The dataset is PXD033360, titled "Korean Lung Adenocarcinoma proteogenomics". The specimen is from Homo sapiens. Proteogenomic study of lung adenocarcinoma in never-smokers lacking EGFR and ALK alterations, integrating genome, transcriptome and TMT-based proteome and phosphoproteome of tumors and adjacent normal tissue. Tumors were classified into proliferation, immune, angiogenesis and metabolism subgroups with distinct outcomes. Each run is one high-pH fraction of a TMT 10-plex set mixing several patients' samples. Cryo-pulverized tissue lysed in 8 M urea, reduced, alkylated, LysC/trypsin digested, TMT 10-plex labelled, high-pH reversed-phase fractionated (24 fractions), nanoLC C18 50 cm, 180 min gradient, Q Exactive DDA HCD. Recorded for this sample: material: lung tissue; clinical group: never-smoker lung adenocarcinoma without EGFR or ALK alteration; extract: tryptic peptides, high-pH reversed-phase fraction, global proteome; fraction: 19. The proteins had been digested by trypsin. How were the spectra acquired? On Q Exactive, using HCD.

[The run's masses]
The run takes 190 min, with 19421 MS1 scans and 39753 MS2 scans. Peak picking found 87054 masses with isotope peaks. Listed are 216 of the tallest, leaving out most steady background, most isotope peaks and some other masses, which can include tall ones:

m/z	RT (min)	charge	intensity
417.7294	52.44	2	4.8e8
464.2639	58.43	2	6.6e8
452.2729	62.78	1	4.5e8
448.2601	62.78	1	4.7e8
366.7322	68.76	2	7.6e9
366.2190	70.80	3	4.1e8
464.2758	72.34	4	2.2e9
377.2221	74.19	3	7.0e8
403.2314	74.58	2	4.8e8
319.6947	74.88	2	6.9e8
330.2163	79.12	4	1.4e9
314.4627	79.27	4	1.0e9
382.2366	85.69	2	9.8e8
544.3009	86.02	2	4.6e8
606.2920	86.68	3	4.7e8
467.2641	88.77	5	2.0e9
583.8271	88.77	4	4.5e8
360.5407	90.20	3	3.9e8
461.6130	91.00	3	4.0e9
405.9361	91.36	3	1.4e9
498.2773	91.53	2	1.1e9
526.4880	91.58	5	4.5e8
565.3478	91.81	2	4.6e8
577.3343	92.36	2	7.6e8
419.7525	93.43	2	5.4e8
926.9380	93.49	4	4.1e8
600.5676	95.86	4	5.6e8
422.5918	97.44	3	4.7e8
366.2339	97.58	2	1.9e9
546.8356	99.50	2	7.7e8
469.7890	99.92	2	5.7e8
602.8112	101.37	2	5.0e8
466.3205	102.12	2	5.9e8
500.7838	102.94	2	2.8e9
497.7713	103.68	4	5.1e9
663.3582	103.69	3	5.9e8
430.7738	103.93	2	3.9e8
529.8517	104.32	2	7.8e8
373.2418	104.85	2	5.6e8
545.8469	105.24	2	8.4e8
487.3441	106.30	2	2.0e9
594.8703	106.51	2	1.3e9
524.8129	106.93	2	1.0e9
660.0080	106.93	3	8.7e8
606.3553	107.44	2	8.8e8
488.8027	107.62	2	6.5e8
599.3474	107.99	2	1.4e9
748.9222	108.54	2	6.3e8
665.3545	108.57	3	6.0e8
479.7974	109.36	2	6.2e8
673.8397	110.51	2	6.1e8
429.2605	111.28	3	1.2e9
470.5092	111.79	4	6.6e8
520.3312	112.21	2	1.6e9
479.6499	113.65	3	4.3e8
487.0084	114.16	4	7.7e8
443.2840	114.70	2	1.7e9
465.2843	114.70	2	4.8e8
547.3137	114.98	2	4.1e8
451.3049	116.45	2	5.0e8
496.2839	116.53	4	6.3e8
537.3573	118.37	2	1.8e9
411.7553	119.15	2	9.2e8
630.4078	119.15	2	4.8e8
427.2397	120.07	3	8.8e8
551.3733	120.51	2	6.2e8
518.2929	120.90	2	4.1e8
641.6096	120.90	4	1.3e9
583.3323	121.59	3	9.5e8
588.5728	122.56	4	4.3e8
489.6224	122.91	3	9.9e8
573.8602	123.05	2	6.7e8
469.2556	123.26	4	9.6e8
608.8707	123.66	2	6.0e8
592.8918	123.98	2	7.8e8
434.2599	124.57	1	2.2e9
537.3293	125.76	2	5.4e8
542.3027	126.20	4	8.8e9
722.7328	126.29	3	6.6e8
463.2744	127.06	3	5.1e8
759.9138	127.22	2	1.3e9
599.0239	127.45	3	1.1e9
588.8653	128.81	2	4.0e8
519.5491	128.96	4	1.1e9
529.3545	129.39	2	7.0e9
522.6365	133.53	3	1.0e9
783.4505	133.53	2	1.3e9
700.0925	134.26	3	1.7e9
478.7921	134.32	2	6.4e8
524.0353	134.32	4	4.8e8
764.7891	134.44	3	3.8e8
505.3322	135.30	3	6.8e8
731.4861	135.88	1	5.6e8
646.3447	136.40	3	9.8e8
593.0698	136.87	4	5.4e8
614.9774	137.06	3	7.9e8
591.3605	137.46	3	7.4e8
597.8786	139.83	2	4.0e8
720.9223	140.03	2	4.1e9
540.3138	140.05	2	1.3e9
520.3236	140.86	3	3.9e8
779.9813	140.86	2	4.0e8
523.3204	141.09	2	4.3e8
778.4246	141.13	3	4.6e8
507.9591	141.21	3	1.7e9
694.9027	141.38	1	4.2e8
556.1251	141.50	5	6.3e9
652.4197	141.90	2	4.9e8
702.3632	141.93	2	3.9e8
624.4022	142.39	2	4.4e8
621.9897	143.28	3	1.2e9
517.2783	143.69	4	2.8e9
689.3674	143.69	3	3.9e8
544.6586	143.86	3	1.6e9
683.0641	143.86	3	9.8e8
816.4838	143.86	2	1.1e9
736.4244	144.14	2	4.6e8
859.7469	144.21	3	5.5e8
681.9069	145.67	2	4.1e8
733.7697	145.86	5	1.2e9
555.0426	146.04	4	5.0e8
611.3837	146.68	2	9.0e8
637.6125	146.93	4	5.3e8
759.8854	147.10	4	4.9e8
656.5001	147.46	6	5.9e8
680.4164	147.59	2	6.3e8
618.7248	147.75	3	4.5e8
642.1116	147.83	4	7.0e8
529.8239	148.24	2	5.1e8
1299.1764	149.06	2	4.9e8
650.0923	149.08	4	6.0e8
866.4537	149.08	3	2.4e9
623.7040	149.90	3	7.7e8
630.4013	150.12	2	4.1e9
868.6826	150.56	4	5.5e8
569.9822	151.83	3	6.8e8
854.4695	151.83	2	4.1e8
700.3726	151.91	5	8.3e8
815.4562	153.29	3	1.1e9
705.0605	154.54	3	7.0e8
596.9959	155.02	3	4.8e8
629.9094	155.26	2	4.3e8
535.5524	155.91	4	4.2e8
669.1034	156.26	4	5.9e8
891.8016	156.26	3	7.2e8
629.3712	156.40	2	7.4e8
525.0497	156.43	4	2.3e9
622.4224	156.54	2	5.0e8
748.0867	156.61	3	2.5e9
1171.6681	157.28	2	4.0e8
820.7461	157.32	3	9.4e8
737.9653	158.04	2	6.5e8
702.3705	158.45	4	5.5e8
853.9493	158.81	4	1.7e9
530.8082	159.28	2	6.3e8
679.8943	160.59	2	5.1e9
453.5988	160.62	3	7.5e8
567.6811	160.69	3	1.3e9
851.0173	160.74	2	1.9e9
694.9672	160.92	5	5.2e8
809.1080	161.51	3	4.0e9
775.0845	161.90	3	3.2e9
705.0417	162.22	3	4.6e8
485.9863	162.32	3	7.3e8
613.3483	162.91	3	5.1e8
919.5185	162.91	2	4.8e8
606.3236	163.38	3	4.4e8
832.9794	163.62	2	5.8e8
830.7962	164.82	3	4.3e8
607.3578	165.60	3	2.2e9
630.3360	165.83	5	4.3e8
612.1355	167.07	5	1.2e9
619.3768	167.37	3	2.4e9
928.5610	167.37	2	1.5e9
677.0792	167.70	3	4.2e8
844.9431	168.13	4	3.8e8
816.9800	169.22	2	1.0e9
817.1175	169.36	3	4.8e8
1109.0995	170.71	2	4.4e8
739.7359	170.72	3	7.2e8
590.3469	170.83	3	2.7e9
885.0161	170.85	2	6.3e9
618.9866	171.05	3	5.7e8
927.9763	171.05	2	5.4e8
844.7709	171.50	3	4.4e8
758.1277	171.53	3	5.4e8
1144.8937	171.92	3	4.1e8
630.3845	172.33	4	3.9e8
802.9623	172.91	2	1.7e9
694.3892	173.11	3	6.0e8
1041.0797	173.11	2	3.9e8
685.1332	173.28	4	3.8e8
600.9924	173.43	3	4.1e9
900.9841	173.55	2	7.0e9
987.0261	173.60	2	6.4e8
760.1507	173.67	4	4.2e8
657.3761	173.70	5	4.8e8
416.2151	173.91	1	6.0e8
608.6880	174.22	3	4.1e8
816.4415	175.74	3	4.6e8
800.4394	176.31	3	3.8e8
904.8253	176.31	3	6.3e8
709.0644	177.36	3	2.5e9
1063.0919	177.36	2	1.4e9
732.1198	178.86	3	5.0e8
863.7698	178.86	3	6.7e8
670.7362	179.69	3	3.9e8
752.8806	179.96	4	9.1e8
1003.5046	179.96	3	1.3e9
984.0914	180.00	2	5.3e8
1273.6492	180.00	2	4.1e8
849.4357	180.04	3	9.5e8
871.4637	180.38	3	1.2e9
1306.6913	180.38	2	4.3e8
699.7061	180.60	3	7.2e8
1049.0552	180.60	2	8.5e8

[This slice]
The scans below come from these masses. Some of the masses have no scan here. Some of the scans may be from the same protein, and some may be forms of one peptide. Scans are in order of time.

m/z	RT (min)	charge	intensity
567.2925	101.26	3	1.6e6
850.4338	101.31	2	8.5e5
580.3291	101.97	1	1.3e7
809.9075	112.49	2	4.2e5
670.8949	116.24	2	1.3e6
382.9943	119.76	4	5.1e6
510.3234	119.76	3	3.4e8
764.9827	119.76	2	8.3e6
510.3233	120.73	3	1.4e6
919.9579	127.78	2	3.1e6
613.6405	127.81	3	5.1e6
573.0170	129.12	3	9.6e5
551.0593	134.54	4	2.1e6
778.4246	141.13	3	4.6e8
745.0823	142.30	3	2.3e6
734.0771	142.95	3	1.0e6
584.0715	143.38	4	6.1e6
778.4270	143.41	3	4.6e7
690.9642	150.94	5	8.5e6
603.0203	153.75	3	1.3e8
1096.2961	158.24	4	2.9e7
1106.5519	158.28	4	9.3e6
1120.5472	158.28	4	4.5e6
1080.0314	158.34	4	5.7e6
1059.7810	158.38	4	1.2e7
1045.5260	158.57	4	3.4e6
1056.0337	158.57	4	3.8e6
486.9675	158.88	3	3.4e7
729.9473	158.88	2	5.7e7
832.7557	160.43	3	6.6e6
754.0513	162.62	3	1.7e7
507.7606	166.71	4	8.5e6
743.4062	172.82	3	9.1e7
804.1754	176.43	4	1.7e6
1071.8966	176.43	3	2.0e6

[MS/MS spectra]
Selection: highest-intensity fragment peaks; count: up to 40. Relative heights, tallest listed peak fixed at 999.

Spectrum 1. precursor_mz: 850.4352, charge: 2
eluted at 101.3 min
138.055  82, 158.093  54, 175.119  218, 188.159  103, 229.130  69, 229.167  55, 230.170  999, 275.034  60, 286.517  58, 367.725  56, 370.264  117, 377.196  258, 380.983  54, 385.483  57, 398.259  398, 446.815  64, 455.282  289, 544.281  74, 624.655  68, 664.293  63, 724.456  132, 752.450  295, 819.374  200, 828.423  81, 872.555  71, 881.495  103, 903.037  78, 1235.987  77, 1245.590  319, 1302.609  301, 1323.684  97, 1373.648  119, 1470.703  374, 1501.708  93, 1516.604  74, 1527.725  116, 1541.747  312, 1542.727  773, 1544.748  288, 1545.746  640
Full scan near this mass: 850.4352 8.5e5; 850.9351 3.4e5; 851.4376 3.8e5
Proposed sequence: [TMT6plex]-PAGPTVEQQGEMAR
How sure: 99%
Source protein: Delta-1-pyrroline-5-carboxylate synthase (ALDH18A1, P54886)
Peak labels: cleaved tag = 230.170, b2+ = 398.259, y11+ = 1245.590, y12+ = 1302.609, b6+ = 752.450, b3+ = 455.282, y3+ = 377.196, y1+ = 175.119, y7+ = 819.374, a6+ = 724.456, y13+ = 1373.648, a2+ = 370.264, b7+ = 881.495, b11+ = 1323.684, y2-NH3+ = 229.130, y1-NH3+ = 158.093

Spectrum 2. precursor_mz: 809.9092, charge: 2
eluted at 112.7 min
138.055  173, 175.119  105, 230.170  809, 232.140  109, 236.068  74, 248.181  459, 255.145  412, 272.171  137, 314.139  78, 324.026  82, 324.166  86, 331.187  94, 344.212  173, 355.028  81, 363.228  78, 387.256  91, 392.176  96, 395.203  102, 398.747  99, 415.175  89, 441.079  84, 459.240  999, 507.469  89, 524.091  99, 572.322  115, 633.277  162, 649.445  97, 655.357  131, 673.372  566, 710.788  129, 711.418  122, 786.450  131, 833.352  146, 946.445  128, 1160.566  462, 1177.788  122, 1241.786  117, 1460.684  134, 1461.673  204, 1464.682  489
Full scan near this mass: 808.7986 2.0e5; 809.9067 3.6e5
Proposed sequence: [TMT6plex]-NDLTIAESNC[Carbamidomethyl]PR
How sure: 99%
Source protein: Collagen alpha-3(VI) chain (COL6A3, P12111)
Peak labels: b2+ = 459.240, cleaved tag = 230.170, b4+ = 673.372, y10+ = 1160.566, y2-NH3+ = 255.145, b1+ = 344.212, y5+ = 633.277, y7+ = 833.352, y2+ = 272.171, b5+ = 786.450, b4-H2O+ = 655.357, y8+ = 946.445, b3+ = 572.322, y1+ = 175.119, y3-NH3+ = 415.175

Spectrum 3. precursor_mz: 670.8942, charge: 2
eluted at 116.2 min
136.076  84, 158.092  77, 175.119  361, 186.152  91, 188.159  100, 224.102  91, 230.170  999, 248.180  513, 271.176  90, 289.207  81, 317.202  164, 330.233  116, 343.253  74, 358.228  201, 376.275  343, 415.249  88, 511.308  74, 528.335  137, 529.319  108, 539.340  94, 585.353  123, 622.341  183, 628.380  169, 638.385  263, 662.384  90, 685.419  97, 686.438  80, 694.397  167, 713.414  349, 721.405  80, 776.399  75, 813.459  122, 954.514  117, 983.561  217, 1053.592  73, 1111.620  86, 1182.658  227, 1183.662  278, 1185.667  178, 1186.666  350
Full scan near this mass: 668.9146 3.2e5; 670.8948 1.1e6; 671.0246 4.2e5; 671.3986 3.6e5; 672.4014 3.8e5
Proposed sequence: [TMT6plex]-QGLGQPGSVLR
How sure: 99%
Source protein: Ribonuclease inhibitor (RNH1, P13489)
Peak labels: cleaved tag = 230.170, y1+ = 175.119, b5+ = 713.414, y10+ = 983.561, b1+ = 358.228, y6+ = 628.380, b3+ = 528.335, b4+ = 585.353, y8+ = 813.459, b8+ = 954.514, a1+ = 330.233, a5+ = 685.419, y2-NH3+ = 271.176, precursor-NH3++ = 662.384, b2+ = 415.249, y1-NH3+ = 158.092, b3-NH3+ = 511.308, b9+ = 1053.592

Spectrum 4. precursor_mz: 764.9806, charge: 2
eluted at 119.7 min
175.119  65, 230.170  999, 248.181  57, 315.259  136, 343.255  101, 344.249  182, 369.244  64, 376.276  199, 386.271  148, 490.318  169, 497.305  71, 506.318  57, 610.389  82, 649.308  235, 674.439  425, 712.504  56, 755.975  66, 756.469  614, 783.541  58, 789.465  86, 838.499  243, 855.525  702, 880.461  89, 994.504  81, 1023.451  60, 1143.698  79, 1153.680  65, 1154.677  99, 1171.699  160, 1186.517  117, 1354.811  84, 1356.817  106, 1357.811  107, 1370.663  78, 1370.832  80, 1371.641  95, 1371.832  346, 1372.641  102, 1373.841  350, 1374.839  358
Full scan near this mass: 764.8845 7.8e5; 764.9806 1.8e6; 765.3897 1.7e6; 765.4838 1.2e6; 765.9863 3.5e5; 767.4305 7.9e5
Proposed sequence: [TMT6plex]-RQIIDAINK[TMT6plex]
How sure: 99%
Source protein: Collagen alpha-3(VI) chain (COL6A3, P12111)
Peak labels: cleaved tag = 230.170, b5+ = 855.525, precursor-NH3++ = 756.469, y4+ = 674.439, b5-NH3+ = 838.499, y1+ = 376.276, y2+ = 490.318, b1+ = 386.271, y5+ = 789.465, b3-NH3+ = 610.389, y8+ = 1143.698, b2-NH3+ = 497.305, precursor-H2O++ = 755.975, b8+ = 1153.680
Likely co-fragmented peptide: [TMT6plex]-IYGTTDNLC[Carbamidomethyl]SR [z=2] - y1+ = 175.119, b2+ = 506.318, y5+ = 649.308, b6+ = 880.461, b7+ = 994.504, y9+ = 1023.451, y10+ = 1186.517

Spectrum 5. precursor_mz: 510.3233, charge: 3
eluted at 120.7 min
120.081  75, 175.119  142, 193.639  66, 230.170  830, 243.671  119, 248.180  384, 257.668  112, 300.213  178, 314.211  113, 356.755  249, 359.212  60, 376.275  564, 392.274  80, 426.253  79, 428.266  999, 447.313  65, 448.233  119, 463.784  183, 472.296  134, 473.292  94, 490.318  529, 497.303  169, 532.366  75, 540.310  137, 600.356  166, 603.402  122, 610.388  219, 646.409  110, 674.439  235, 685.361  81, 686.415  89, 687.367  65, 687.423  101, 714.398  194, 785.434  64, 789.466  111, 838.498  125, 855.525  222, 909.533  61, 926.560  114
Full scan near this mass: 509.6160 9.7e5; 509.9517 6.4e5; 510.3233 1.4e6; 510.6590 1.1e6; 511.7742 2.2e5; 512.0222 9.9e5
The same neutral mass as scan 4, in a different charge state. The peaks in common include that scan's b5+, y1+, y2+, y4+ and y5+.
Proposed sequence: [TMT6plex]-RQIIDAINK[TMT6plex]
How sure: 99%
Source protein: Collagen alpha-3(VI) chain (COL6A3, P12111)
Peak labels: b5++ = 428.266, cleaved tag = 230.170, y1+ = 376.275, y2+ = 490.318, y4+ = 674.439, b5+ = 855.525, b3-NH3+ = 610.388, b6++ = 463.784, b2-NH3+ = 497.303, b5-NH3+ = 838.498, y3+ = 603.402, b6+ = 926.560, b3++ = 314.211, b2++ = 257.668, y5+ = 789.466, y2-NH3+ = 473.292, b1++ = 193.639, b6-NH3+ = 909.533

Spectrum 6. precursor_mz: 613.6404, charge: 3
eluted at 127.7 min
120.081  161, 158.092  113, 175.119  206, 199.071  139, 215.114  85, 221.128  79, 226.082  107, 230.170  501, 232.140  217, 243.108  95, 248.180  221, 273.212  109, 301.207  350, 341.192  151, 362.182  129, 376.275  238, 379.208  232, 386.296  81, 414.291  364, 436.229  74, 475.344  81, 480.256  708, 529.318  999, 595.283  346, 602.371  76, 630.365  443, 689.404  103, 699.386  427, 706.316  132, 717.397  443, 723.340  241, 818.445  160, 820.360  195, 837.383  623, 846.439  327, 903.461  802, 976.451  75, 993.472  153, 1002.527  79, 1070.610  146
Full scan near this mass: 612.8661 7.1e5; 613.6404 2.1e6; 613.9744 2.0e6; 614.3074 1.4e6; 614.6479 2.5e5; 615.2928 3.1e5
Proposed sequence: [TMT6plex]-ALDTSEGVNQDTFGR
How sure: 99%
Source protein: Collagen alpha-3(VI) chain (COL6A3, P12111)
Peak labels: b3+ = 529.318, b7+ = 903.461, y4+ = 480.256, y7+ = 837.383, cleaved tag = 230.170, b4+ = 630.365, b5+ = 717.397, b5-H2O+ = 699.386, b2+ = 414.291, b1+ = 301.207, y5+ = 595.283, b6+ = 846.439, y6+ = 723.340, y3+ = 379.208, y2+ = 232.140, y1+ = 175.119, y7-NH3+ = 820.360, F immonium = 120.081, a6+ = 818.445, y9+ = 993.472, y6-NH3+ = 706.316, y1-NH3+ = 158.092, a1+ = 273.212, a5+ = 689.404, int NQ = 243.108, y2-NH3+ = 215.114, a2+ = 386.296, b8+ = 1002.527, a4+ = 602.371, y9-NH3+ = 976.451

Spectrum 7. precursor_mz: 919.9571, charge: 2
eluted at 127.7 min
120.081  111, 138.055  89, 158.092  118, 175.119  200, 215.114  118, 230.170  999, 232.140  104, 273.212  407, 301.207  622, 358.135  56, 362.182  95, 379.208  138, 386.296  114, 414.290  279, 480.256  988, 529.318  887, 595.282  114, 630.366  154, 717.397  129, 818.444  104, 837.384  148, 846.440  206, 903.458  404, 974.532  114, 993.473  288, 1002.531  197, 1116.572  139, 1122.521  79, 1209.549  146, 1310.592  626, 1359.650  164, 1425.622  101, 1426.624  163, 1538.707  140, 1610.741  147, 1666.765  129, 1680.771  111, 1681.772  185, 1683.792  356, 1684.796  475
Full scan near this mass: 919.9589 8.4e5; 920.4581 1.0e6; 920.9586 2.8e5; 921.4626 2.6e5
Same neutral mass as scan 6, in a different charge state and at about the same time. Shared peaks include that scan's b8+, y1+, y2+, y3+, y4+, y5+, y7+ and y9+.
Proposed sequence: [TMT6plex]-ALDTSEGVNQDTFGR
How sure: 99%
Source protein: Collagen alpha-3(VI) chain (COL6A3, P12111)
Peak labels: cleaved tag = 230.170, y4+ = 480.256, b3+ = 529.318, y12+ = 1310.592, b1+ = 301.207, a1+ = 273.212, b7+ = 903.458, y9+ = 993.473, b2+ = 414.290, b6+ = 846.440, y1+ = 175.119, b8+ = 1002.531, b11+ = 1359.650, y13+ iso1 = 1426.624, b4+ = 630.366, y7+ = 837.384, y11+ = 1209.549, y14+ = 1538.707, b9+ = 1116.572, y3+ = 379.208, b5+ = 717.397, y1-NH3+ = 158.092, y2-NH3+ = 215.114, a2+ = 386.296, y5+ = 595.282, a8+ = 974.532, F immonium = 120.081, y2+ = 232.140, a6+ = 818.444, y13+ = 1425.622, y3-NH3+ = 362.182, y10+ = 1122.521, int NQD = 358.135

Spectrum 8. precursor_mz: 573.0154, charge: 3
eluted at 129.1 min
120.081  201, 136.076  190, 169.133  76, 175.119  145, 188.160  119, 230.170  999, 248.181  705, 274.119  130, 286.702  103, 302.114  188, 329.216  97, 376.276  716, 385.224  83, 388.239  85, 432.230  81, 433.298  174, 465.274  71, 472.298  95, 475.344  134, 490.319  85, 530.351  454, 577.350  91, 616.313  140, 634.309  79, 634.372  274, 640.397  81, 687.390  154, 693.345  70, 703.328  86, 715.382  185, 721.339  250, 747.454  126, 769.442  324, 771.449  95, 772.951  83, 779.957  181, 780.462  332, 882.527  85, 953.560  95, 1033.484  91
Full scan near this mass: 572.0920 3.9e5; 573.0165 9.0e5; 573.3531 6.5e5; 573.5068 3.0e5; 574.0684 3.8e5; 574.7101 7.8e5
Proposed sequence: [TMT6plex]-ASLRELALGSNK[TMT6plex]
How sure: 99%
Source protein: Ribonuclease inhibitor (RNH1, P13489)
Peak labels: cleaved tag = 230.170, y1+ = 376.276, b5-NH3+ = 769.442, y4+ = 634.372, y5+ = 747.454, b4++ = 329.216, b7-NH3+ = 953.560, y3+ = 577.350, y2+ = 490.319, b2+ = 388.239, b6-NH3+ = 882.527, b5-NH3++ = 385.224, b4-NH3+ = 640.397

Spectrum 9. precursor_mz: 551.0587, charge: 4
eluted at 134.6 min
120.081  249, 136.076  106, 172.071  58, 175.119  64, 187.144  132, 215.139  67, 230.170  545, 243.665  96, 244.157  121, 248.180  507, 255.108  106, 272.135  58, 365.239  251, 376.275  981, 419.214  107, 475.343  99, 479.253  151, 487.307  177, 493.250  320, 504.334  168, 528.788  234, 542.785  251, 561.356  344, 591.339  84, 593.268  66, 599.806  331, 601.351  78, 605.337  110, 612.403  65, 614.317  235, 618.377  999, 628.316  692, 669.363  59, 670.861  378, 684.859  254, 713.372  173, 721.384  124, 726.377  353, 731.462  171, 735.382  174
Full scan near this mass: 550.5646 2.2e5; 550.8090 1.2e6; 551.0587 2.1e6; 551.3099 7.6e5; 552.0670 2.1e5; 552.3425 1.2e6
Proposed sequence: [TMT6plex]-DRSSFYVNGLTLGGQK[TMT6plex] with an M+1 precursor
How sure: 99%
Source protein: Profilin-1 (PFN1, P07737)
Peak labels: y4+ = 618.377, y1+ = 376.275, b9++ = 628.316, cleaved tag = 230.170, b11-H2O++ = 726.377, y3+ = 561.356, b8++ = 599.806, b6++ = 493.250, b10++ = 684.859, b7++ = 542.785, F immonium = 120.081, y2-NH3+ = 487.307, b11++ = 735.382, y5+ = 731.462, y2+ = 504.334, int LT-CO = 187.144, y2-NH3++ = 244.157, Y immonium = 136.076, y4-NH3+ = 601.351, int LT = 215.139, int NG = 172.071

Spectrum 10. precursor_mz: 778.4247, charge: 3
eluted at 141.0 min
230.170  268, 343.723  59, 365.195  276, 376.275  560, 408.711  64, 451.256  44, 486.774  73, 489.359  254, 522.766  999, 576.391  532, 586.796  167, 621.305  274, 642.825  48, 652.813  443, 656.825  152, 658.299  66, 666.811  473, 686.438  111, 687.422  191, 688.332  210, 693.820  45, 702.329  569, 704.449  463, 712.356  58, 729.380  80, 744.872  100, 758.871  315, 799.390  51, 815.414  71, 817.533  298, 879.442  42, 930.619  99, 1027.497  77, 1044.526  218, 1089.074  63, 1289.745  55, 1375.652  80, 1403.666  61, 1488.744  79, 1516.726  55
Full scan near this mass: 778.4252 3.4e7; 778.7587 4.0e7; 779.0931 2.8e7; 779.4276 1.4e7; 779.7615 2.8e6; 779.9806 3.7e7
Proposed sequence: [TMT6plex]-GNRGDSIDQC[Carbamidomethyl]ALIQSIK[TMT6plex]
How sure: 99%
Source protein: Collagen alpha-3(VI) chain (COL6A3, P12111)
Peak labels: b8++ = 522.766, b11++ = 702.329, y1+ = 376.275, y3+ = 576.391, b10++ = 666.811, y4+ = 704.449, b12++ = 758.871, y5+ = 817.533, b5++ = 365.195, cleaved tag = 230.170, y2+ = 489.359, b8+ = 1044.526, y4-NH3+ = 687.422, b9++ = 586.796, y4-H2O+ = 686.438, y6+ = 930.619, b5+ = 729.380, a12+ = 1488.744, b8-NH3+ = 1027.497, b13++ = 815.414, b10-NH3++ = 658.299, b6++ = 408.711, y4-H2O++ = 343.723, b5-NH3+ = 712.356, y9+ = 1289.745, b12+ = 1516.726, b6-NH3+ = 799.390, b11-NH3++ = 693.820, b14++ = 879.442

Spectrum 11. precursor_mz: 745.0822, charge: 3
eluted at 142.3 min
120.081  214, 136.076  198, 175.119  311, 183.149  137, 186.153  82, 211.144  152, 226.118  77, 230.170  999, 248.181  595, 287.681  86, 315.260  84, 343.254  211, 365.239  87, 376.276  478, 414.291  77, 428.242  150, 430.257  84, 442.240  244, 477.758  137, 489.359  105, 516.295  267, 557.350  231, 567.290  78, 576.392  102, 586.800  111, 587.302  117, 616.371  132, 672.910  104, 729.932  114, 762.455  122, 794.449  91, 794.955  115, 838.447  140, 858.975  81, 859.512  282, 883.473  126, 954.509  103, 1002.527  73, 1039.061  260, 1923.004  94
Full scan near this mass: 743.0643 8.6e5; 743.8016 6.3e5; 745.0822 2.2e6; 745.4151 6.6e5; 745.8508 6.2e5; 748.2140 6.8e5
Proposed sequence: [TMT6plex]-LVDK[TMT6plex]STELNEEPLMR with an M+1 precursor
How sure: 99%
Source protein: Collagen alpha-3(VI) chain (COL6A3, P12111)
Peak labels: cleaved tag = 230.170, y1+ = 175.119, y4+ = 516.295, b3+ = 557.350, b1+ = 343.254, y12++ = 838.447, b7++ = 616.371, b10++ iso1 = 794.955, b9++ = 729.932, b8++ = 672.910, b10++ = 794.449, a1+ = 315.260, b11++ = 858.975

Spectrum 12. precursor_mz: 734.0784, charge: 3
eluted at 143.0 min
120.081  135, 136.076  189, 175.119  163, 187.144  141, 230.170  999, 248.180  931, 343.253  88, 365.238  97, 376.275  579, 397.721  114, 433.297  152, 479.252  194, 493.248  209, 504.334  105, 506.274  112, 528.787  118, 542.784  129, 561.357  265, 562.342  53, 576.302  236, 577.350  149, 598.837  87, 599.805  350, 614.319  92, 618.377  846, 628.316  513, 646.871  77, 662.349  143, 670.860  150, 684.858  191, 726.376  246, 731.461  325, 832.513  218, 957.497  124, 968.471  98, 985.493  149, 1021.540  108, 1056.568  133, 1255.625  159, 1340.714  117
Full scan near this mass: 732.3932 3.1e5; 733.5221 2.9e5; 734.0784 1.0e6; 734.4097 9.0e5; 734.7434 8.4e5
Proposed sequence: [TMT6plex]-DRSSFYVNGLTLGGQK[TMT6plex]
How sure: 99%
Source protein: Profilin-1 (PFN1, P07737)
Peak labels: cleaved tag = 230.170, y4+ = 618.377, y1+ = 376.275, b9++ = 628.316, b8++ = 599.805, y5+ = 731.461, y3+ = 561.357, b11-H2O++ = 726.376, y6+ = 832.513, b6++ = 493.248, b10++ = 684.858, Y immonium = 136.076, b9+ = 1255.625, b6+ = 985.493, F immonium = 120.081, b7++ = 542.784, a6+ = 957.497, y2+ = 504.334, b6-NH3+ = 968.471

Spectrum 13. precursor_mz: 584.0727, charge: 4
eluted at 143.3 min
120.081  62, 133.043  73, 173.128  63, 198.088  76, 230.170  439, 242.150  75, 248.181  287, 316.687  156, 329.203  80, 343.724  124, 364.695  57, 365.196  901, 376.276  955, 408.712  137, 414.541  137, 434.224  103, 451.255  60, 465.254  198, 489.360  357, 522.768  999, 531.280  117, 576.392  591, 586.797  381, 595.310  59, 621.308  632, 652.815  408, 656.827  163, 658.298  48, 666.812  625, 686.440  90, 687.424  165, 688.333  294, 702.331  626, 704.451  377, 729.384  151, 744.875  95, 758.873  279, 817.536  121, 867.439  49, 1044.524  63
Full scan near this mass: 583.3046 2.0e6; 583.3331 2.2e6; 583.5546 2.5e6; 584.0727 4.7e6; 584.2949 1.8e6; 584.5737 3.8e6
The same neutral mass as scan 10, at another charge, but 2 min later. Recurring here: scan 10's b10++, b11++, b12++, y1+, y2+, y3+, y4+ and y5+.
Proposed sequence: [TMT6plex]-GNRGDSIDQC[Carbamidomethyl]ALIQSIK[TMT6plex]
How sure: 99%
Source protein: Collagen alpha-3(VI) chain (COL6A3, P12111)
Peak labels: b8++ = 522.768, y1+ = 376.276, b5++ = 365.196, b11++ = 702.331, b10++ = 666.812, y3+ = 576.392, cleaved tag = 230.170, b9++ = 586.797, y4+ = 704.451, y2+ = 489.360, b12++ = 758.873, b7++ = 465.254, y4-NH3+ = 687.424, b5+ = 729.384, b6++ = 408.712, y4-H2O++ = 343.724, y5+ = 817.536, y4-H2O+ = 686.440, int IQ = 242.150, C(cam) immonium = 133.043, b8+ = 1044.524, b10-NH3++ = 658.298

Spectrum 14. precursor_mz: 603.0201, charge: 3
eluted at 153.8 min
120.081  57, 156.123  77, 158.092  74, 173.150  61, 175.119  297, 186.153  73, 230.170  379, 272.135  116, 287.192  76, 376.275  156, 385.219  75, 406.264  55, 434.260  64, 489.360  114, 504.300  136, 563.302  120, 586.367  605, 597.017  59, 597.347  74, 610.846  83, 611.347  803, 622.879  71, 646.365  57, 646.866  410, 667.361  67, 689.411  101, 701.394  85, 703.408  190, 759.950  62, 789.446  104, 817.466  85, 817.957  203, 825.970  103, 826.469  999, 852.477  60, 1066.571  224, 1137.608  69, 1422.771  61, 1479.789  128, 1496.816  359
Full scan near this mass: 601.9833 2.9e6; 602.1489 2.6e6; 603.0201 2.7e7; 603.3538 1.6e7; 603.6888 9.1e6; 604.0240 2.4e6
Proposed sequence: [TMT6plex]-GFESK[TMT6plex]VDAILNR
How sure: 99%
Source protein: Collagen alpha-3(VI) chain (COL6A3, P12111)
Peak labels: b7++ = 611.347, y5+ = 586.367, b8++ = 646.866, cleaved tag = 230.170, y1+ = 175.119, b9++ = 703.408, b5++ = 504.300, b3+ = 563.302, y2-NH3+ = 272.135, y6+ = 701.394, b1+ = 287.192, y3-NH3+ = 385.219, precursor-NH3+++ = 597.347, y1-NH3+ = 158.092, y9++ = 622.879, b2+ = 434.260, b10++ = 759.950, precursor-H2O+++ = 597.017, F immonium = 120.081, a2+ = 406.264

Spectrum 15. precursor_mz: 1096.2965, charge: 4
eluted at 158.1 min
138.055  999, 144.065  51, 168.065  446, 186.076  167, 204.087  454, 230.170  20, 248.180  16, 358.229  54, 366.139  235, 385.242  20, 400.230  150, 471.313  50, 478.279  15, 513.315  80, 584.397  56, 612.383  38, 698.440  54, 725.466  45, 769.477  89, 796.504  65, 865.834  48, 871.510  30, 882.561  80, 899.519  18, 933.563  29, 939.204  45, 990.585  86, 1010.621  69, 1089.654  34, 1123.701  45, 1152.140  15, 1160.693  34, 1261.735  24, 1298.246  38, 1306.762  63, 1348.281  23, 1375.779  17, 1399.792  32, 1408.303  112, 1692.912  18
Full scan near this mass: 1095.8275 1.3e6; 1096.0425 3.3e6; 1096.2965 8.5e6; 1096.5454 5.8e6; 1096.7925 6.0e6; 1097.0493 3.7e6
Proposed sequence: [TMT6plex]-QLINALQINNTAVGHALVLPAGR, glycosylated (about 1769 Da of glycan, composition uncertain), taking the precursor as the M+1 isotope peak
How sure: 90%
Source protein: Collagen alpha-3(VI) chain (COL6A3, P12111)
Peak labels: ox HexNAc fragment = 138.055, ox HexNAc = 204.087, ox HexNAc-2H2O = 168.065, ox HexHexNAc = 366.139, ox HexNAc-H2O = 186.076, y4+ = 400.230, Y1++ = 1408.303, b5+ = 769.477, y10+ = 990.585, b6+ = 882.561, y5+ = 513.315, b7+ = 1010.621, y8+ = 796.504, Y0++ = 1306.762, b3+ = 584.397, b1+ = 358.229, b4+ = 698.440, ox HexNAc fragment = 144.065, b2+ = 471.313, y7+ = 725.466, b8+ = 1123.701, Y1+++ = 939.204, y6+ = 612.383, y11+ = 1089.654, y12+ = 1160.693, Y0+++ = 871.510, y9+ = 933.563, y13+ = 1261.735, cleaved tag = 230.170, y14+ = 1375.779

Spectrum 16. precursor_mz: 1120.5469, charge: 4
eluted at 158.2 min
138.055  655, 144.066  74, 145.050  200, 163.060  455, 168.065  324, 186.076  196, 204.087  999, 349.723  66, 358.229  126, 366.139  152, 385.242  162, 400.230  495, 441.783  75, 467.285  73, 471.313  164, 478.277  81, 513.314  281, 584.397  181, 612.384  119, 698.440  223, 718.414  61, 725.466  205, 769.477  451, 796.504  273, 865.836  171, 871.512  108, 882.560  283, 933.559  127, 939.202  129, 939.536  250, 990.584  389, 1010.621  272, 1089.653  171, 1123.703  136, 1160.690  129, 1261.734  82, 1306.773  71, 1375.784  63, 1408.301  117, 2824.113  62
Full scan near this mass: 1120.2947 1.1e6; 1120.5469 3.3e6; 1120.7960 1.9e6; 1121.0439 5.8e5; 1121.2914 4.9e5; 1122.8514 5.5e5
Proposed sequence: [TMT6plex]-QLINALQIN[Glycan:HexNAc2Hex9]NTAVGHALVLPAGR with an M+2 precursor
How sure: 90%
Source protein: Collagen alpha-3(VI) chain (COL6A3, P12111)
Peak labels: ox HexNAc = 204.087, ox HexNAc fragment = 138.055, y4+ = 400.230, b5+ = 769.477, y10+ = 990.584, ox HexNAc-2H2O = 168.065, b6+ = 882.560, y5+ = 513.314, y8+ = 796.504, b7+ = 1010.621, Y1+++ iso1 = 939.536, b4+ = 698.440, y7+ = 725.466, ox HexNAc-H2O = 186.076, b3+ = 584.397, y11+ = 1089.653, b2+ = 471.313, ox HexHexNAc = 366.139, b8+ = 1123.703, Y1+++ = 939.202, y12+ = 1160.690, y9+ = 933.559, b1+ = 358.229, y6+ = 612.384, Y1++ = 1408.301, Y0+++ = 871.512, y13+ = 1261.734, ox HexNAc fragment = 144.066, y9++ = 467.285, Y0++ = 1306.773, y14+ = 1375.784

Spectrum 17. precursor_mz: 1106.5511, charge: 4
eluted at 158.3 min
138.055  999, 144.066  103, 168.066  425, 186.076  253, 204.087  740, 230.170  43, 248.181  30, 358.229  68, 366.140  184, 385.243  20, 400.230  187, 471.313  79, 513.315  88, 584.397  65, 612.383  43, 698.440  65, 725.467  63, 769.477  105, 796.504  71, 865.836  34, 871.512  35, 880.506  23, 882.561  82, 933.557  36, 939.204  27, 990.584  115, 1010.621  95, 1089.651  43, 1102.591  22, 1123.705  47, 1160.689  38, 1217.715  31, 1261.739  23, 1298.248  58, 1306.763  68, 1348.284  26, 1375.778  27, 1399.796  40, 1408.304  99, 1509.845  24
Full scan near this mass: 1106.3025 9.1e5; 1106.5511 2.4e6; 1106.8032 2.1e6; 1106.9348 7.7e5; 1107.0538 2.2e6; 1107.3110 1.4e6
Proposed sequence: [TMT6plex]-QLINALQINNTAVGHALVLPAGR with an N-glycan of about 1810 Da, composition not settled, taking the precursor as the M+1 isotope peak
How sure: 90%
Source protein: Collagen alpha-3(VI) chain (COL6A3, P12111)
Peak labels: ox HexNAc fragment = 138.055, ox HexNAc = 204.087, ox HexNAc-2H2O = 168.066, ox HexNAc-H2O = 186.076, y4+ = 400.230, ox HexHexNAc = 366.140, y10+ = 990.584, b5+ = 769.477, ox HexNAc fragment = 144.066, Y1++ = 1408.304, b7+ = 1010.621, y5+ = 513.315, b6+ = 882.561, b2+ = 471.313, y8+ = 796.504, Y0++ = 1306.763, b1+ = 358.229, b3+ = 584.397, b4+ = 698.440, y7+ = 725.467, b8+ = 1123.705, cleaved tag = 230.170, y11+ = 1089.651, y6+ = 612.383, y12+ = 1160.689, y9+ = 933.557, Y0+++ = 871.512, Y1+++ = 939.204, y14+ = 1375.778, Y2++ = 1509.845, y13+ = 1261.739

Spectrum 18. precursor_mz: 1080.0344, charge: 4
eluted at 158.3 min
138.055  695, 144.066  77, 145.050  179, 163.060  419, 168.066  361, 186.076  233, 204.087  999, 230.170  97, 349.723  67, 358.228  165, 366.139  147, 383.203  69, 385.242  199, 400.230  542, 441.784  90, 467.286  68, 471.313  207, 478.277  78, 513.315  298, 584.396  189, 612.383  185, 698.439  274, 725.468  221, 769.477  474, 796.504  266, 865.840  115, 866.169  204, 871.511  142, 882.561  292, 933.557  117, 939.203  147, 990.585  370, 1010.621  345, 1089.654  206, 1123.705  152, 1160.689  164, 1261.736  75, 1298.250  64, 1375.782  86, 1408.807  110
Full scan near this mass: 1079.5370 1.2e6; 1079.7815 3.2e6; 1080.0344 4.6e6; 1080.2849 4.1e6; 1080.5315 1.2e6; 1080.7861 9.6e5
Proposed sequence: [TMT6plex]-QLINALQIN[Glycan:HexNAc2Hex8]NTAVGHALVLPAGR with an M+2 precursor
How sure: 90%
Source protein: Collagen alpha-3(VI) chain (COL6A3, P12111)
Peak labels: ox HexNAc = 204.087, ox HexNAc fragment = 138.055, y4+ = 400.230, b5+ = 769.477, y10+ = 990.585, ox HexNAc-2H2O = 168.066, b7+ = 1010.621, y5+ = 513.315, b6+ = 882.561, b4+ = 698.439, y8+ = 796.504, ox HexNAc-H2O = 186.076, y7+ = 725.468, b2+ = 471.313, y11+ = 1089.654, b3+ = 584.396, y6+ = 612.383, b1+ = 358.228, y12+ = 1160.689, b8+ = 1123.705, Y1+++ = 939.203, ox HexHexNAc = 366.139, Y0+++ = 871.511, y9+ = 933.557, cleaved tag = 230.170, y14+ = 1375.782, ox HexNAc fragment = 144.066, y13+ = 1261.736, y4-NH3+ = 383.203, y9++ = 467.286

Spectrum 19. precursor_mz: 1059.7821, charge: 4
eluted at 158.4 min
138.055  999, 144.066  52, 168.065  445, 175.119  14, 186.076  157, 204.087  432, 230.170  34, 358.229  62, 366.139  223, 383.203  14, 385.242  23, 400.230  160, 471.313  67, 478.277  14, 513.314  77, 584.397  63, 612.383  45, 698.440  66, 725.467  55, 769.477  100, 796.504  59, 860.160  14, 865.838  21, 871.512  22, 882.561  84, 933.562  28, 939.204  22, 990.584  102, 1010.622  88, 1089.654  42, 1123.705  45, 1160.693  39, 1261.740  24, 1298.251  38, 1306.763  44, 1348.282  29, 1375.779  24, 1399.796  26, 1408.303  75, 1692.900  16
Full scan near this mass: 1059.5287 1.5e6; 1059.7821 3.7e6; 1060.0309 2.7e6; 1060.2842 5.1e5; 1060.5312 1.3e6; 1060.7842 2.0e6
Proposed sequence: [TMT6plex]-QLINALQIN[Glycan:HexNAc4Hex5]NTAVGHALVLPAGR with an M+1 precursor
How sure: 90%
Source protein: Collagen alpha-3(VI) chain (COL6A3, P12111)
Peak labels: ox HexNAc fragment = 138.055, ox HexNAc-2H2O = 168.065, ox HexNAc = 204.087, ox HexHexNAc = 366.139, y4+ = 400.230, ox HexNAc-H2O = 186.076, y10+ = 990.584, b5+ = 769.477, b7+ = 1010.622, b6+ = 882.561, y5+ = 513.314, Y1++ = 1408.303, b2+ = 471.313, b4+ = 698.440, b3+ = 584.397, b1+ = 358.229, y8+ = 796.504, y7+ = 725.467, ox HexNAc fragment = 144.066, y6+ = 612.383, b8+ = 1123.705, Y0++ = 1306.763, y11+ = 1089.654, y12+ = 1160.693, cleaved tag = 230.170, y9+ = 933.562, y13+ = 1261.740, y14+ = 1375.779, Y0+++ = 871.512, Y1+++ = 939.204, y4-NH3+ = 383.203, y1+ = 175.119

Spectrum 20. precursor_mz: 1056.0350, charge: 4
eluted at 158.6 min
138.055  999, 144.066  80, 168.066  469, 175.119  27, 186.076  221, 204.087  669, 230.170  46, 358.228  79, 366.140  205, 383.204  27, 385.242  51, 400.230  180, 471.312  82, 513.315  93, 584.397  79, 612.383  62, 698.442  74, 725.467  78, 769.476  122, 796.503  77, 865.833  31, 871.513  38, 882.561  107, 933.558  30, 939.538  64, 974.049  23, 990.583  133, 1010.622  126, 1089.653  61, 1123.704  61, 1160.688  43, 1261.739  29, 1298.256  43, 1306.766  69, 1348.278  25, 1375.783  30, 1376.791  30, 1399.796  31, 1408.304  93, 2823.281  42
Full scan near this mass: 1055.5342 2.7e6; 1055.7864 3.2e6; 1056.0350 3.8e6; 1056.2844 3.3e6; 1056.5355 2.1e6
Proposed sequence: [TMT6plex]-QLINALQINNTAVGHALVLPAGR with an N-glycan of about 1607 Da, composition not settled, taking the precursor as the M+2 isotope peak
How sure: 90%
Source protein: Collagen alpha-3(VI) chain (COL6A3, P12111)
Peak labels: ox HexNAc fragment = 138.055, ox HexNAc = 204.087, ox HexNAc-2H2O = 168.066, ox HexNAc-H2O = 186.076, ox HexHexNAc = 366.140, y4+ = 400.230, y10+ = 990.583, b7+ = 1010.622, b5+ = 769.476, b6+ = 882.561, Y1++ = 1408.304, y5+ = 513.315, b2+ = 471.312, ox HexNAc fragment = 144.066, b1+ = 358.228, b3+ = 584.397, y7+ = 725.467, y8+ = 796.503, b4+ = 698.442, Y0++ = 1306.766, y6+ = 612.383, b8+ = 1123.704, y11+ = 1089.653, cleaved tag = 230.170, y12+ = 1160.688, Y0+++ = 871.513, y14+ iso1 = 1376.791, y9+ = 933.558, y14+ = 1375.783, y13+ = 1261.739, y4-NH3+ = 383.204, y1+ = 175.119

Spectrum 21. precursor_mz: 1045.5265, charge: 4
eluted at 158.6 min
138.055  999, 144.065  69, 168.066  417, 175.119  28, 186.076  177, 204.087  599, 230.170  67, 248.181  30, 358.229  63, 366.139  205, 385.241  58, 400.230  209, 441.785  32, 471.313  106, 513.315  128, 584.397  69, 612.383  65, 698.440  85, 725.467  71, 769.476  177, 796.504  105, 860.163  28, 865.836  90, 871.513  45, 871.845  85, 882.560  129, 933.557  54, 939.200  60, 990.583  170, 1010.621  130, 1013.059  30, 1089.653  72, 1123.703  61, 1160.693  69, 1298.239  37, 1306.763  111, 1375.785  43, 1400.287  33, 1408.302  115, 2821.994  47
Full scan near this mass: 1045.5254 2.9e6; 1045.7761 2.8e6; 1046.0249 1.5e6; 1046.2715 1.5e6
Proposed sequence: [TMT6plex]-QLINALQINNTAVGHALVLPAGR, glycosylated (about 1566 Da of glycan, composition uncertain), taking the precursor as the M+1 isotope peak
How sure: 90%
Source protein: Collagen alpha-3(VI) chain (COL6A3, P12111)
Peak labels: ox HexNAc fragment = 138.055, ox HexNAc = 204.087, ox HexNAc-2H2O = 168.066, y4+ = 400.230, ox HexHexNAc = 366.139, ox HexNAc-H2O = 186.076, b5+ = 769.476, y10+ = 990.583, b7+ = 1010.621, b6+ = 882.560, y5+ = 513.315, Y1++ = 1408.302, Y0++ = 1306.763, b2+ = 471.313, y8+ = 796.504, Y0+++ iso1 = 871.845, b4+ = 698.440, y11+ = 1089.653, y7+ = 725.467, y12+ = 1160.693, b3+ = 584.397, ox HexNAc fragment = 144.065, cleaved tag = 230.170, y6+ = 612.383, b1+ = 358.229, b8+ = 1123.703, Y1+++ = 939.200, y9+ = 933.557, Y0+++ = 871.513, y14+ = 1375.785, y1+ = 175.119

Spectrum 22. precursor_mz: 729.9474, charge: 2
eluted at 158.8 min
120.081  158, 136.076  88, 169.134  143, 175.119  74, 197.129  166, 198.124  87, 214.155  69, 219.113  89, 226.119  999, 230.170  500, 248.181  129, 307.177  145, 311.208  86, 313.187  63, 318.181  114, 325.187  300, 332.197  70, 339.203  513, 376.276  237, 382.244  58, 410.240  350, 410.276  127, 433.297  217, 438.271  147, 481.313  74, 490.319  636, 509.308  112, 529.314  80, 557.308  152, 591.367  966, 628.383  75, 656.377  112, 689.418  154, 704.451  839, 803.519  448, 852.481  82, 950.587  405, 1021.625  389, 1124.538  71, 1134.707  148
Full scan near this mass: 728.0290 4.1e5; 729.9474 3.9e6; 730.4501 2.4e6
Proposed sequence: VPQIAFVITGGK[TMT6plex]
How sure: 99%
Source protein: Collagen alpha-3(VI) chain (COL6A3, P12111)
Peak labels: int PQ = 226.119, y4+ = 591.367, y5+ = 704.451, y3+ = 490.319, int PQI = 339.203, cleaved tag = 230.170, y6+ = 803.519, y7+ = 950.587, y8+ = 1021.625, int PQIA = 410.240, b3+ = 325.187, y1+ = 376.276, y2+ = 433.297, b2+ = 197.129, F immonium = 120.081, int PQIAF = 557.308, y9+ = 1134.707, b4+ = 438.271, b3-H2O+ = 307.177, a2+ = 169.134, a4+ = 410.276, int AFV = 318.181, b5+ = 509.308, b6+ = 656.377, int AF = 219.113, int PQ-CO = 198.124, a6+ = 628.383, a5+ = 481.313, int IAF = 332.197, int QIA = 313.187

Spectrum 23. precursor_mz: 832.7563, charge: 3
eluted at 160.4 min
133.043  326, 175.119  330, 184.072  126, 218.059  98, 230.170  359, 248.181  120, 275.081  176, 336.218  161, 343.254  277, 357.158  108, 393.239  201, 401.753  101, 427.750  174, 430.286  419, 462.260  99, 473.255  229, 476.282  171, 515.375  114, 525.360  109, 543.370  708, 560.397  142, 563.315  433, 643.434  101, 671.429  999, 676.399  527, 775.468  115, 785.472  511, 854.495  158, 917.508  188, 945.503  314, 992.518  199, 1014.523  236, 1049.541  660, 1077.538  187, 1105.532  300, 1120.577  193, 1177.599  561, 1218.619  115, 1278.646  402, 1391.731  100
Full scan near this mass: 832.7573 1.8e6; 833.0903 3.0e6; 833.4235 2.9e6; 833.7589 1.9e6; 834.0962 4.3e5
Proposed sequence: [TMT6plex]-LSLQNC[Carbamidomethyl]C[Carbamidomethyl]LTGAGC[Carbamidomethyl]GVLSSTLR
How sure: 99%
Source protein: Ribonuclease inhibitor (RNH1, P13489)
Peak labels: b4+ = 671.429, b3+ = 543.370, y10+ = 1049.541, y12+ = 1177.599, y6+ = 676.399, b5+ = 785.472, y5+ = 563.315, b2+ = 430.286, y13+ = 1278.646, cleaved tag = 230.170, y1+ = 175.119, C(cam) immonium = 133.043, b6+ = 945.503, b7+ = 1105.532, b1+ = 343.254, y9+ = 992.518, y11+ = 1120.577, a6+ = 917.508, a7+ = 1077.538, int NC[Carbamidomethyl] = 275.081, y4+ = 476.282, b8+ = 1218.619, y7+ = 775.468, a3+ = 515.375, b3-H2O+ = 525.360, a4+ = 643.434, y14+ = 1391.731, int GC[Carbamidomethyl] = 218.059

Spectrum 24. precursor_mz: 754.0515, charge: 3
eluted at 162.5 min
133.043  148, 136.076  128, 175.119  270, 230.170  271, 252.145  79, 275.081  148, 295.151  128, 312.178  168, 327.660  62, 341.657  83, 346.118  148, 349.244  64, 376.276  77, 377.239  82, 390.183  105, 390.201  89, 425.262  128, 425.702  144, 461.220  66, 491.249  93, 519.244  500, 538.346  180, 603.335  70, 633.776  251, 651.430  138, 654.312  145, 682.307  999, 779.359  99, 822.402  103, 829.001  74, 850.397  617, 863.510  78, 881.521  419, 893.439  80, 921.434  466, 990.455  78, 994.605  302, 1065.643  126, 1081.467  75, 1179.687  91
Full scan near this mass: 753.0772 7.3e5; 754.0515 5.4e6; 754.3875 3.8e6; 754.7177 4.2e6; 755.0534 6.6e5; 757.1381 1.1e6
Proposed sequence: [TMT6plex]-C[Carbamidomethyl]EYPAAC[Carbamidomethyl]NALETLLIHR
How sure: 99%
Source protein: Delta-1-pyrroline-5-carboxylate synthase (ALDH18A1, P54886)
Peak labels: b3+ = 682.307, b5+ = 850.397, b2+ = 519.244, b6+ = 921.434, y7+ = 881.521, y8+ = 994.605, cleaved tag = 230.170, y1+ = 175.119, y4+ = 538.346, y2+ = 312.178, int C[Carbamidomethyl]N = 275.081, C(cam) immonium = 133.043, int AC[Carbamidomethyl]N = 346.118, a3+ = 654.312, y5+ = 651.430, y2-NH3+ = 295.151, y3+ = 425.262, Y immonium = 136.076, y9+ = 1065.643, a5+ = 822.402, b4+ = 779.359, a2+ = 491.249, y10+ = 1179.687, b1+ = 390.201, a6+ = 893.439, y7-H2O+ = 863.510, b7+ = 1081.467

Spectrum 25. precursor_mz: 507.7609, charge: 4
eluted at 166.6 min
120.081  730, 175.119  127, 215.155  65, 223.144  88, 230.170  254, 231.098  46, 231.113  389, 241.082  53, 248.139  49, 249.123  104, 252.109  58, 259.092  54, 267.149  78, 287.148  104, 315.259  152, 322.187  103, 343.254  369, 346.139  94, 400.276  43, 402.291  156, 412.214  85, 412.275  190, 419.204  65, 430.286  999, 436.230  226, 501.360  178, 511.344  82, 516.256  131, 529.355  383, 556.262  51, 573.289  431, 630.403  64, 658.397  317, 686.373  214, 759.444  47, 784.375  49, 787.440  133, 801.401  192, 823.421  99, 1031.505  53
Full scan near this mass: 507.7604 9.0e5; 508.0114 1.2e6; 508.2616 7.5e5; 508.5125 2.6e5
Proposed sequence: none found

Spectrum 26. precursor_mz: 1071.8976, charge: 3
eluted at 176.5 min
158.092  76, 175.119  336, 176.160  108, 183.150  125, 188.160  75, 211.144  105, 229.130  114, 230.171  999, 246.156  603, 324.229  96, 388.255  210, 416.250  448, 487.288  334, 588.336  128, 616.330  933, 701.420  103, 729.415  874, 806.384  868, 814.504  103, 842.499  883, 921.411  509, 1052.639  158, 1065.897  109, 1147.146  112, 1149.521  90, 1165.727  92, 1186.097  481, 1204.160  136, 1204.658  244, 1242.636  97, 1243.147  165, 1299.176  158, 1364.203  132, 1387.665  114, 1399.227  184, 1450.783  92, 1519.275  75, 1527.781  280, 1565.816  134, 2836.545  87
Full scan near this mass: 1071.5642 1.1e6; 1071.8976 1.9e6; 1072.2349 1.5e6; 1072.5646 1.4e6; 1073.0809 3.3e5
Proposed sequence: [TMT6plex]-WAELLPLLQQC[Carbamidomethyl]QVVRLDDC[Carbamidomethyl]GLTEAR with an M+1 precursor
How sure: 99%
Source protein: Ribonuclease inhibitor (RNH1, P13489)
Peak labels: cleaved tag = 230.171, b3+ = 616.330, b5+ = 842.499, b4+ = 729.415, y7+ = 806.384, y2+ = 246.156, y8+ = 921.411, y20++ = 1186.097, b1+ = 416.250, y1+ = 175.119, b2+ = 487.288, b18++ iso1 = 1204.658, a1+ = 388.255, y24++ = 1399.227, y21++ iso1 = 1243.147, b7+ = 1052.639, y22++ = 1299.176, b18++ = 1204.160, a3+ = 588.336, int LP-CO = 183.150, y12-NH3+ = 1387.665, y2-NH3+ = 229.130, precursor-NH3+++ = 1065.897, int LP = 211.144, a5+ = 814.504, a4+ = 701.420, y21++ = 1242.636, int LLP = 324.229, b8+ = 1165.727, y10+ = 1149.521, y1-NH3+ = 158.092

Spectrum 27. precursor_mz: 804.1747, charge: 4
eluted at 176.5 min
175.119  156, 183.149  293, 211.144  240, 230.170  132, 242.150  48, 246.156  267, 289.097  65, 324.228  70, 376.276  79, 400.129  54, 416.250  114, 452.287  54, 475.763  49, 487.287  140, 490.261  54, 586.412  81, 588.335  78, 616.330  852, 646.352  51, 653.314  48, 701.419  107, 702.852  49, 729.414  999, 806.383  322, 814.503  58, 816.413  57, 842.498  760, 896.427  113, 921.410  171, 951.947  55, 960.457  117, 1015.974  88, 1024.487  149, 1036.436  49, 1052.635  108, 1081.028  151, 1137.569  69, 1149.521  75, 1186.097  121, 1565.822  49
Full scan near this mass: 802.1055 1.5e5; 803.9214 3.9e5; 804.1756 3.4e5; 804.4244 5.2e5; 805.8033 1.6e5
Proposed sequence: [TMT6plex]-WAELLPLLQQC[Carbamidomethyl]QVVRLDDC[Carbamidomethyl]GLTEAR with an M+1 precursor
How sure: 99%
Source protein: Ribonuclease inhibitor (RNH1, P13489)
Peak labels: b4+ = 729.414, b3+ = 616.330, b5+ = 842.498, y7+ = 806.383, int LP-CO = 183.149, y2+ = 246.156, int LP = 211.144, y8+ = 921.410, y1+ = 175.119, y18++ = 1081.028, y17++ = 1024.487, b2+ = 487.287, cleaved tag = 230.170, y20++ = 1186.097, y16++ = 960.457, b1+ = 416.250, y15++ = 896.427, b7+ = 1052.635, a4+ = 701.419, y17-NH3++ = 1015.974, a3+ = 588.335, y10+ = 1149.521, int LLP = 324.228, y19++ = 1137.569, int QC[Carbamidomethyl] = 289.097, a5+ = 814.503, y14++ = 816.413, y16-NH3++ = 951.947, int PLLQ = 452.287, y6+ = 646.352, y12++ = 702.852, y9+ = 1036.436, int LQ = 242.150, y11++ = 653.314

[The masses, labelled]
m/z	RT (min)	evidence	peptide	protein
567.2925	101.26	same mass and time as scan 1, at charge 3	[TMT6plex]-PAGPTVEQQGEMAR	ALDH18A1
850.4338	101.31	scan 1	[TMT6plex]-PAGPTVEQQGEMAR	ALDH18A1
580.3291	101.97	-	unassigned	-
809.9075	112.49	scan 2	[TMT6plex]-NDLTIAESNC[Carbamidomethyl]PR	COL6A3
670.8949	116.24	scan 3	[TMT6plex]-QGLGQPGSVLR	RNH1
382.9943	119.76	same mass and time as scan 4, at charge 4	[TMT6plex]-RQIIDAINK[TMT6plex]	COL6A3
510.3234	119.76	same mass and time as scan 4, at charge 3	[TMT6plex]-RQIIDAINK[TMT6plex]	COL6A3
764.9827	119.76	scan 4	[TMT6plex]-RQIIDAINK[TMT6plex]	COL6A3
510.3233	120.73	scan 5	[TMT6plex]-RQIIDAINK[TMT6plex]	COL6A3
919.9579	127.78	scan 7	[TMT6plex]-ALDTSEGVNQDTFGR	COL6A3
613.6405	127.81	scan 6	[TMT6plex]-ALDTSEGVNQDTFGR	COL6A3
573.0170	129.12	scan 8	[TMT6plex]-ASLRELALGSNK[TMT6plex]	RNH1
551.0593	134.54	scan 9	[TMT6plex]-DRSSFYVNGLTLGGQK[TMT6plex] with an M+1 precursor	PFN1
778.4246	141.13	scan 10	[TMT6plex]-GNRGDSIDQC[Carbamidomethyl]ALIQSIK[TMT6plex]	COL6A3
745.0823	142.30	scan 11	[TMT6plex]-LVDK[TMT6plex]STELNEEPLMR with an M+1 precursor	COL6A3
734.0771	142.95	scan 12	[TMT6plex]-DRSSFYVNGLTLGGQK[TMT6plex]	PFN1
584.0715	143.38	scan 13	[TMT6plex]-GNRGDSIDQC[Carbamidomethyl]ALIQSIK[TMT6plex]	COL6A3
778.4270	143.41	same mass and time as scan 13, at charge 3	[TMT6plex]-GNRGDSIDQC[Carbamidomethyl]ALIQSIK[TMT6plex]	COL6A3
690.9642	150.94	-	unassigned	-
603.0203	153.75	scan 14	[TMT6plex]-GFESK[TMT6plex]VDAILNR	COL6A3
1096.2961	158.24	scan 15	[TMT6plex]-QLINALQINNTAVGHALVLPAGR plus an N-glycan near 1769 Da; its composition is open, taking the precursor as the M+1 isotope peak	COL6A3
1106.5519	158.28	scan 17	[TMT6plex]-QLINALQINNTAVGHALVLPAGR plus an N-glycan near 1810 Da; its composition is open, taking the precursor as the M+1 isotope peak	COL6A3
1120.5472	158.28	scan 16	[TMT6plex]-QLINALQIN[Glycan:HexNAc2Hex9]NTAVGHALVLPAGR with an M+2 precursor	COL6A3
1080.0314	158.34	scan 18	[TMT6plex]-QLINALQIN[Glycan:HexNAc2Hex8]NTAVGHALVLPAGR with an M+2 precursor	COL6A3
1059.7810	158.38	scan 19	[TMT6plex]-QLINALQIN[Glycan:HexNAc4Hex5]NTAVGHALVLPAGR with an M+1 precursor	COL6A3
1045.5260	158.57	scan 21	[TMT6plex]-QLINALQINNTAVGHALVLPAGR with an N-glycan of about 1566 Da, composition not settled, taking the precursor as the M+1 isotope peak	COL6A3
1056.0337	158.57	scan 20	[TMT6plex]-QLINALQINNTAVGHALVLPAGR with an N-glycan of about 1607 Da, composition not settled, taking the precursor as the M+2 isotope peak	COL6A3
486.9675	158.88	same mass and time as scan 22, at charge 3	VPQIAFVITGGK[TMT6plex]	COL6A3
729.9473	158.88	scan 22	VPQIAFVITGGK[TMT6plex]	COL6A3
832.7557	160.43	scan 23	[TMT6plex]-LSLQNC[Carbamidomethyl]C[Carbamidomethyl]LTGAGC[Carbamidomethyl]GVLSSTLR	RNH1
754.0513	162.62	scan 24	[TMT6plex]-C[Carbamidomethyl]EYPAAC[Carbamidomethyl]NALETLLIHR	ALDH18A1
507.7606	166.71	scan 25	unassigned	-
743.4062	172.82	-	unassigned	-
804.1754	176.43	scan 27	[TMT6plex]-WAELLPLLQQC[Carbamidomethyl]QVVRLDDC[Carbamidomethyl]GLTEAR with an M+1 precursor	RNH1
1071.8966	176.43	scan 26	[TMT6plex]-WAELLPLLQQC[Carbamidomethyl]QVVRLDDC[Carbamidomethyl]GLTEAR with an M+1 precursor	RNH1

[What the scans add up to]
- Scans 1 and 24: 2 peptides of Delta-1-pyrroline-5-carboxylate synthase (ALDH18A1, P54886). These scans cover residues 358-371 and 606-622 of its 795 residues.
- Scans 2, 4, 5, 6, 7, 10, 11, 13, 14, 15, 16, 17, 18, 19, 20, 21 and 22: 8 peptides of Collagen alpha-3(VI) chain (COL6A3, P12111). These scans cover residues 1700-1708, 1743-1754, 1857-1868, 2368-2384, 2406-2420, 2430-2441, 2550-2572 and 2797-2811 of its 3177 residues.
- Scans 3, 8, 23, 26 and 27: 4 peptides of Ribonuclease inhibitor (RNH1, P13489). These scans cover residues 20-44, 90-110, 227-238 and 363-373 of its 461 residues.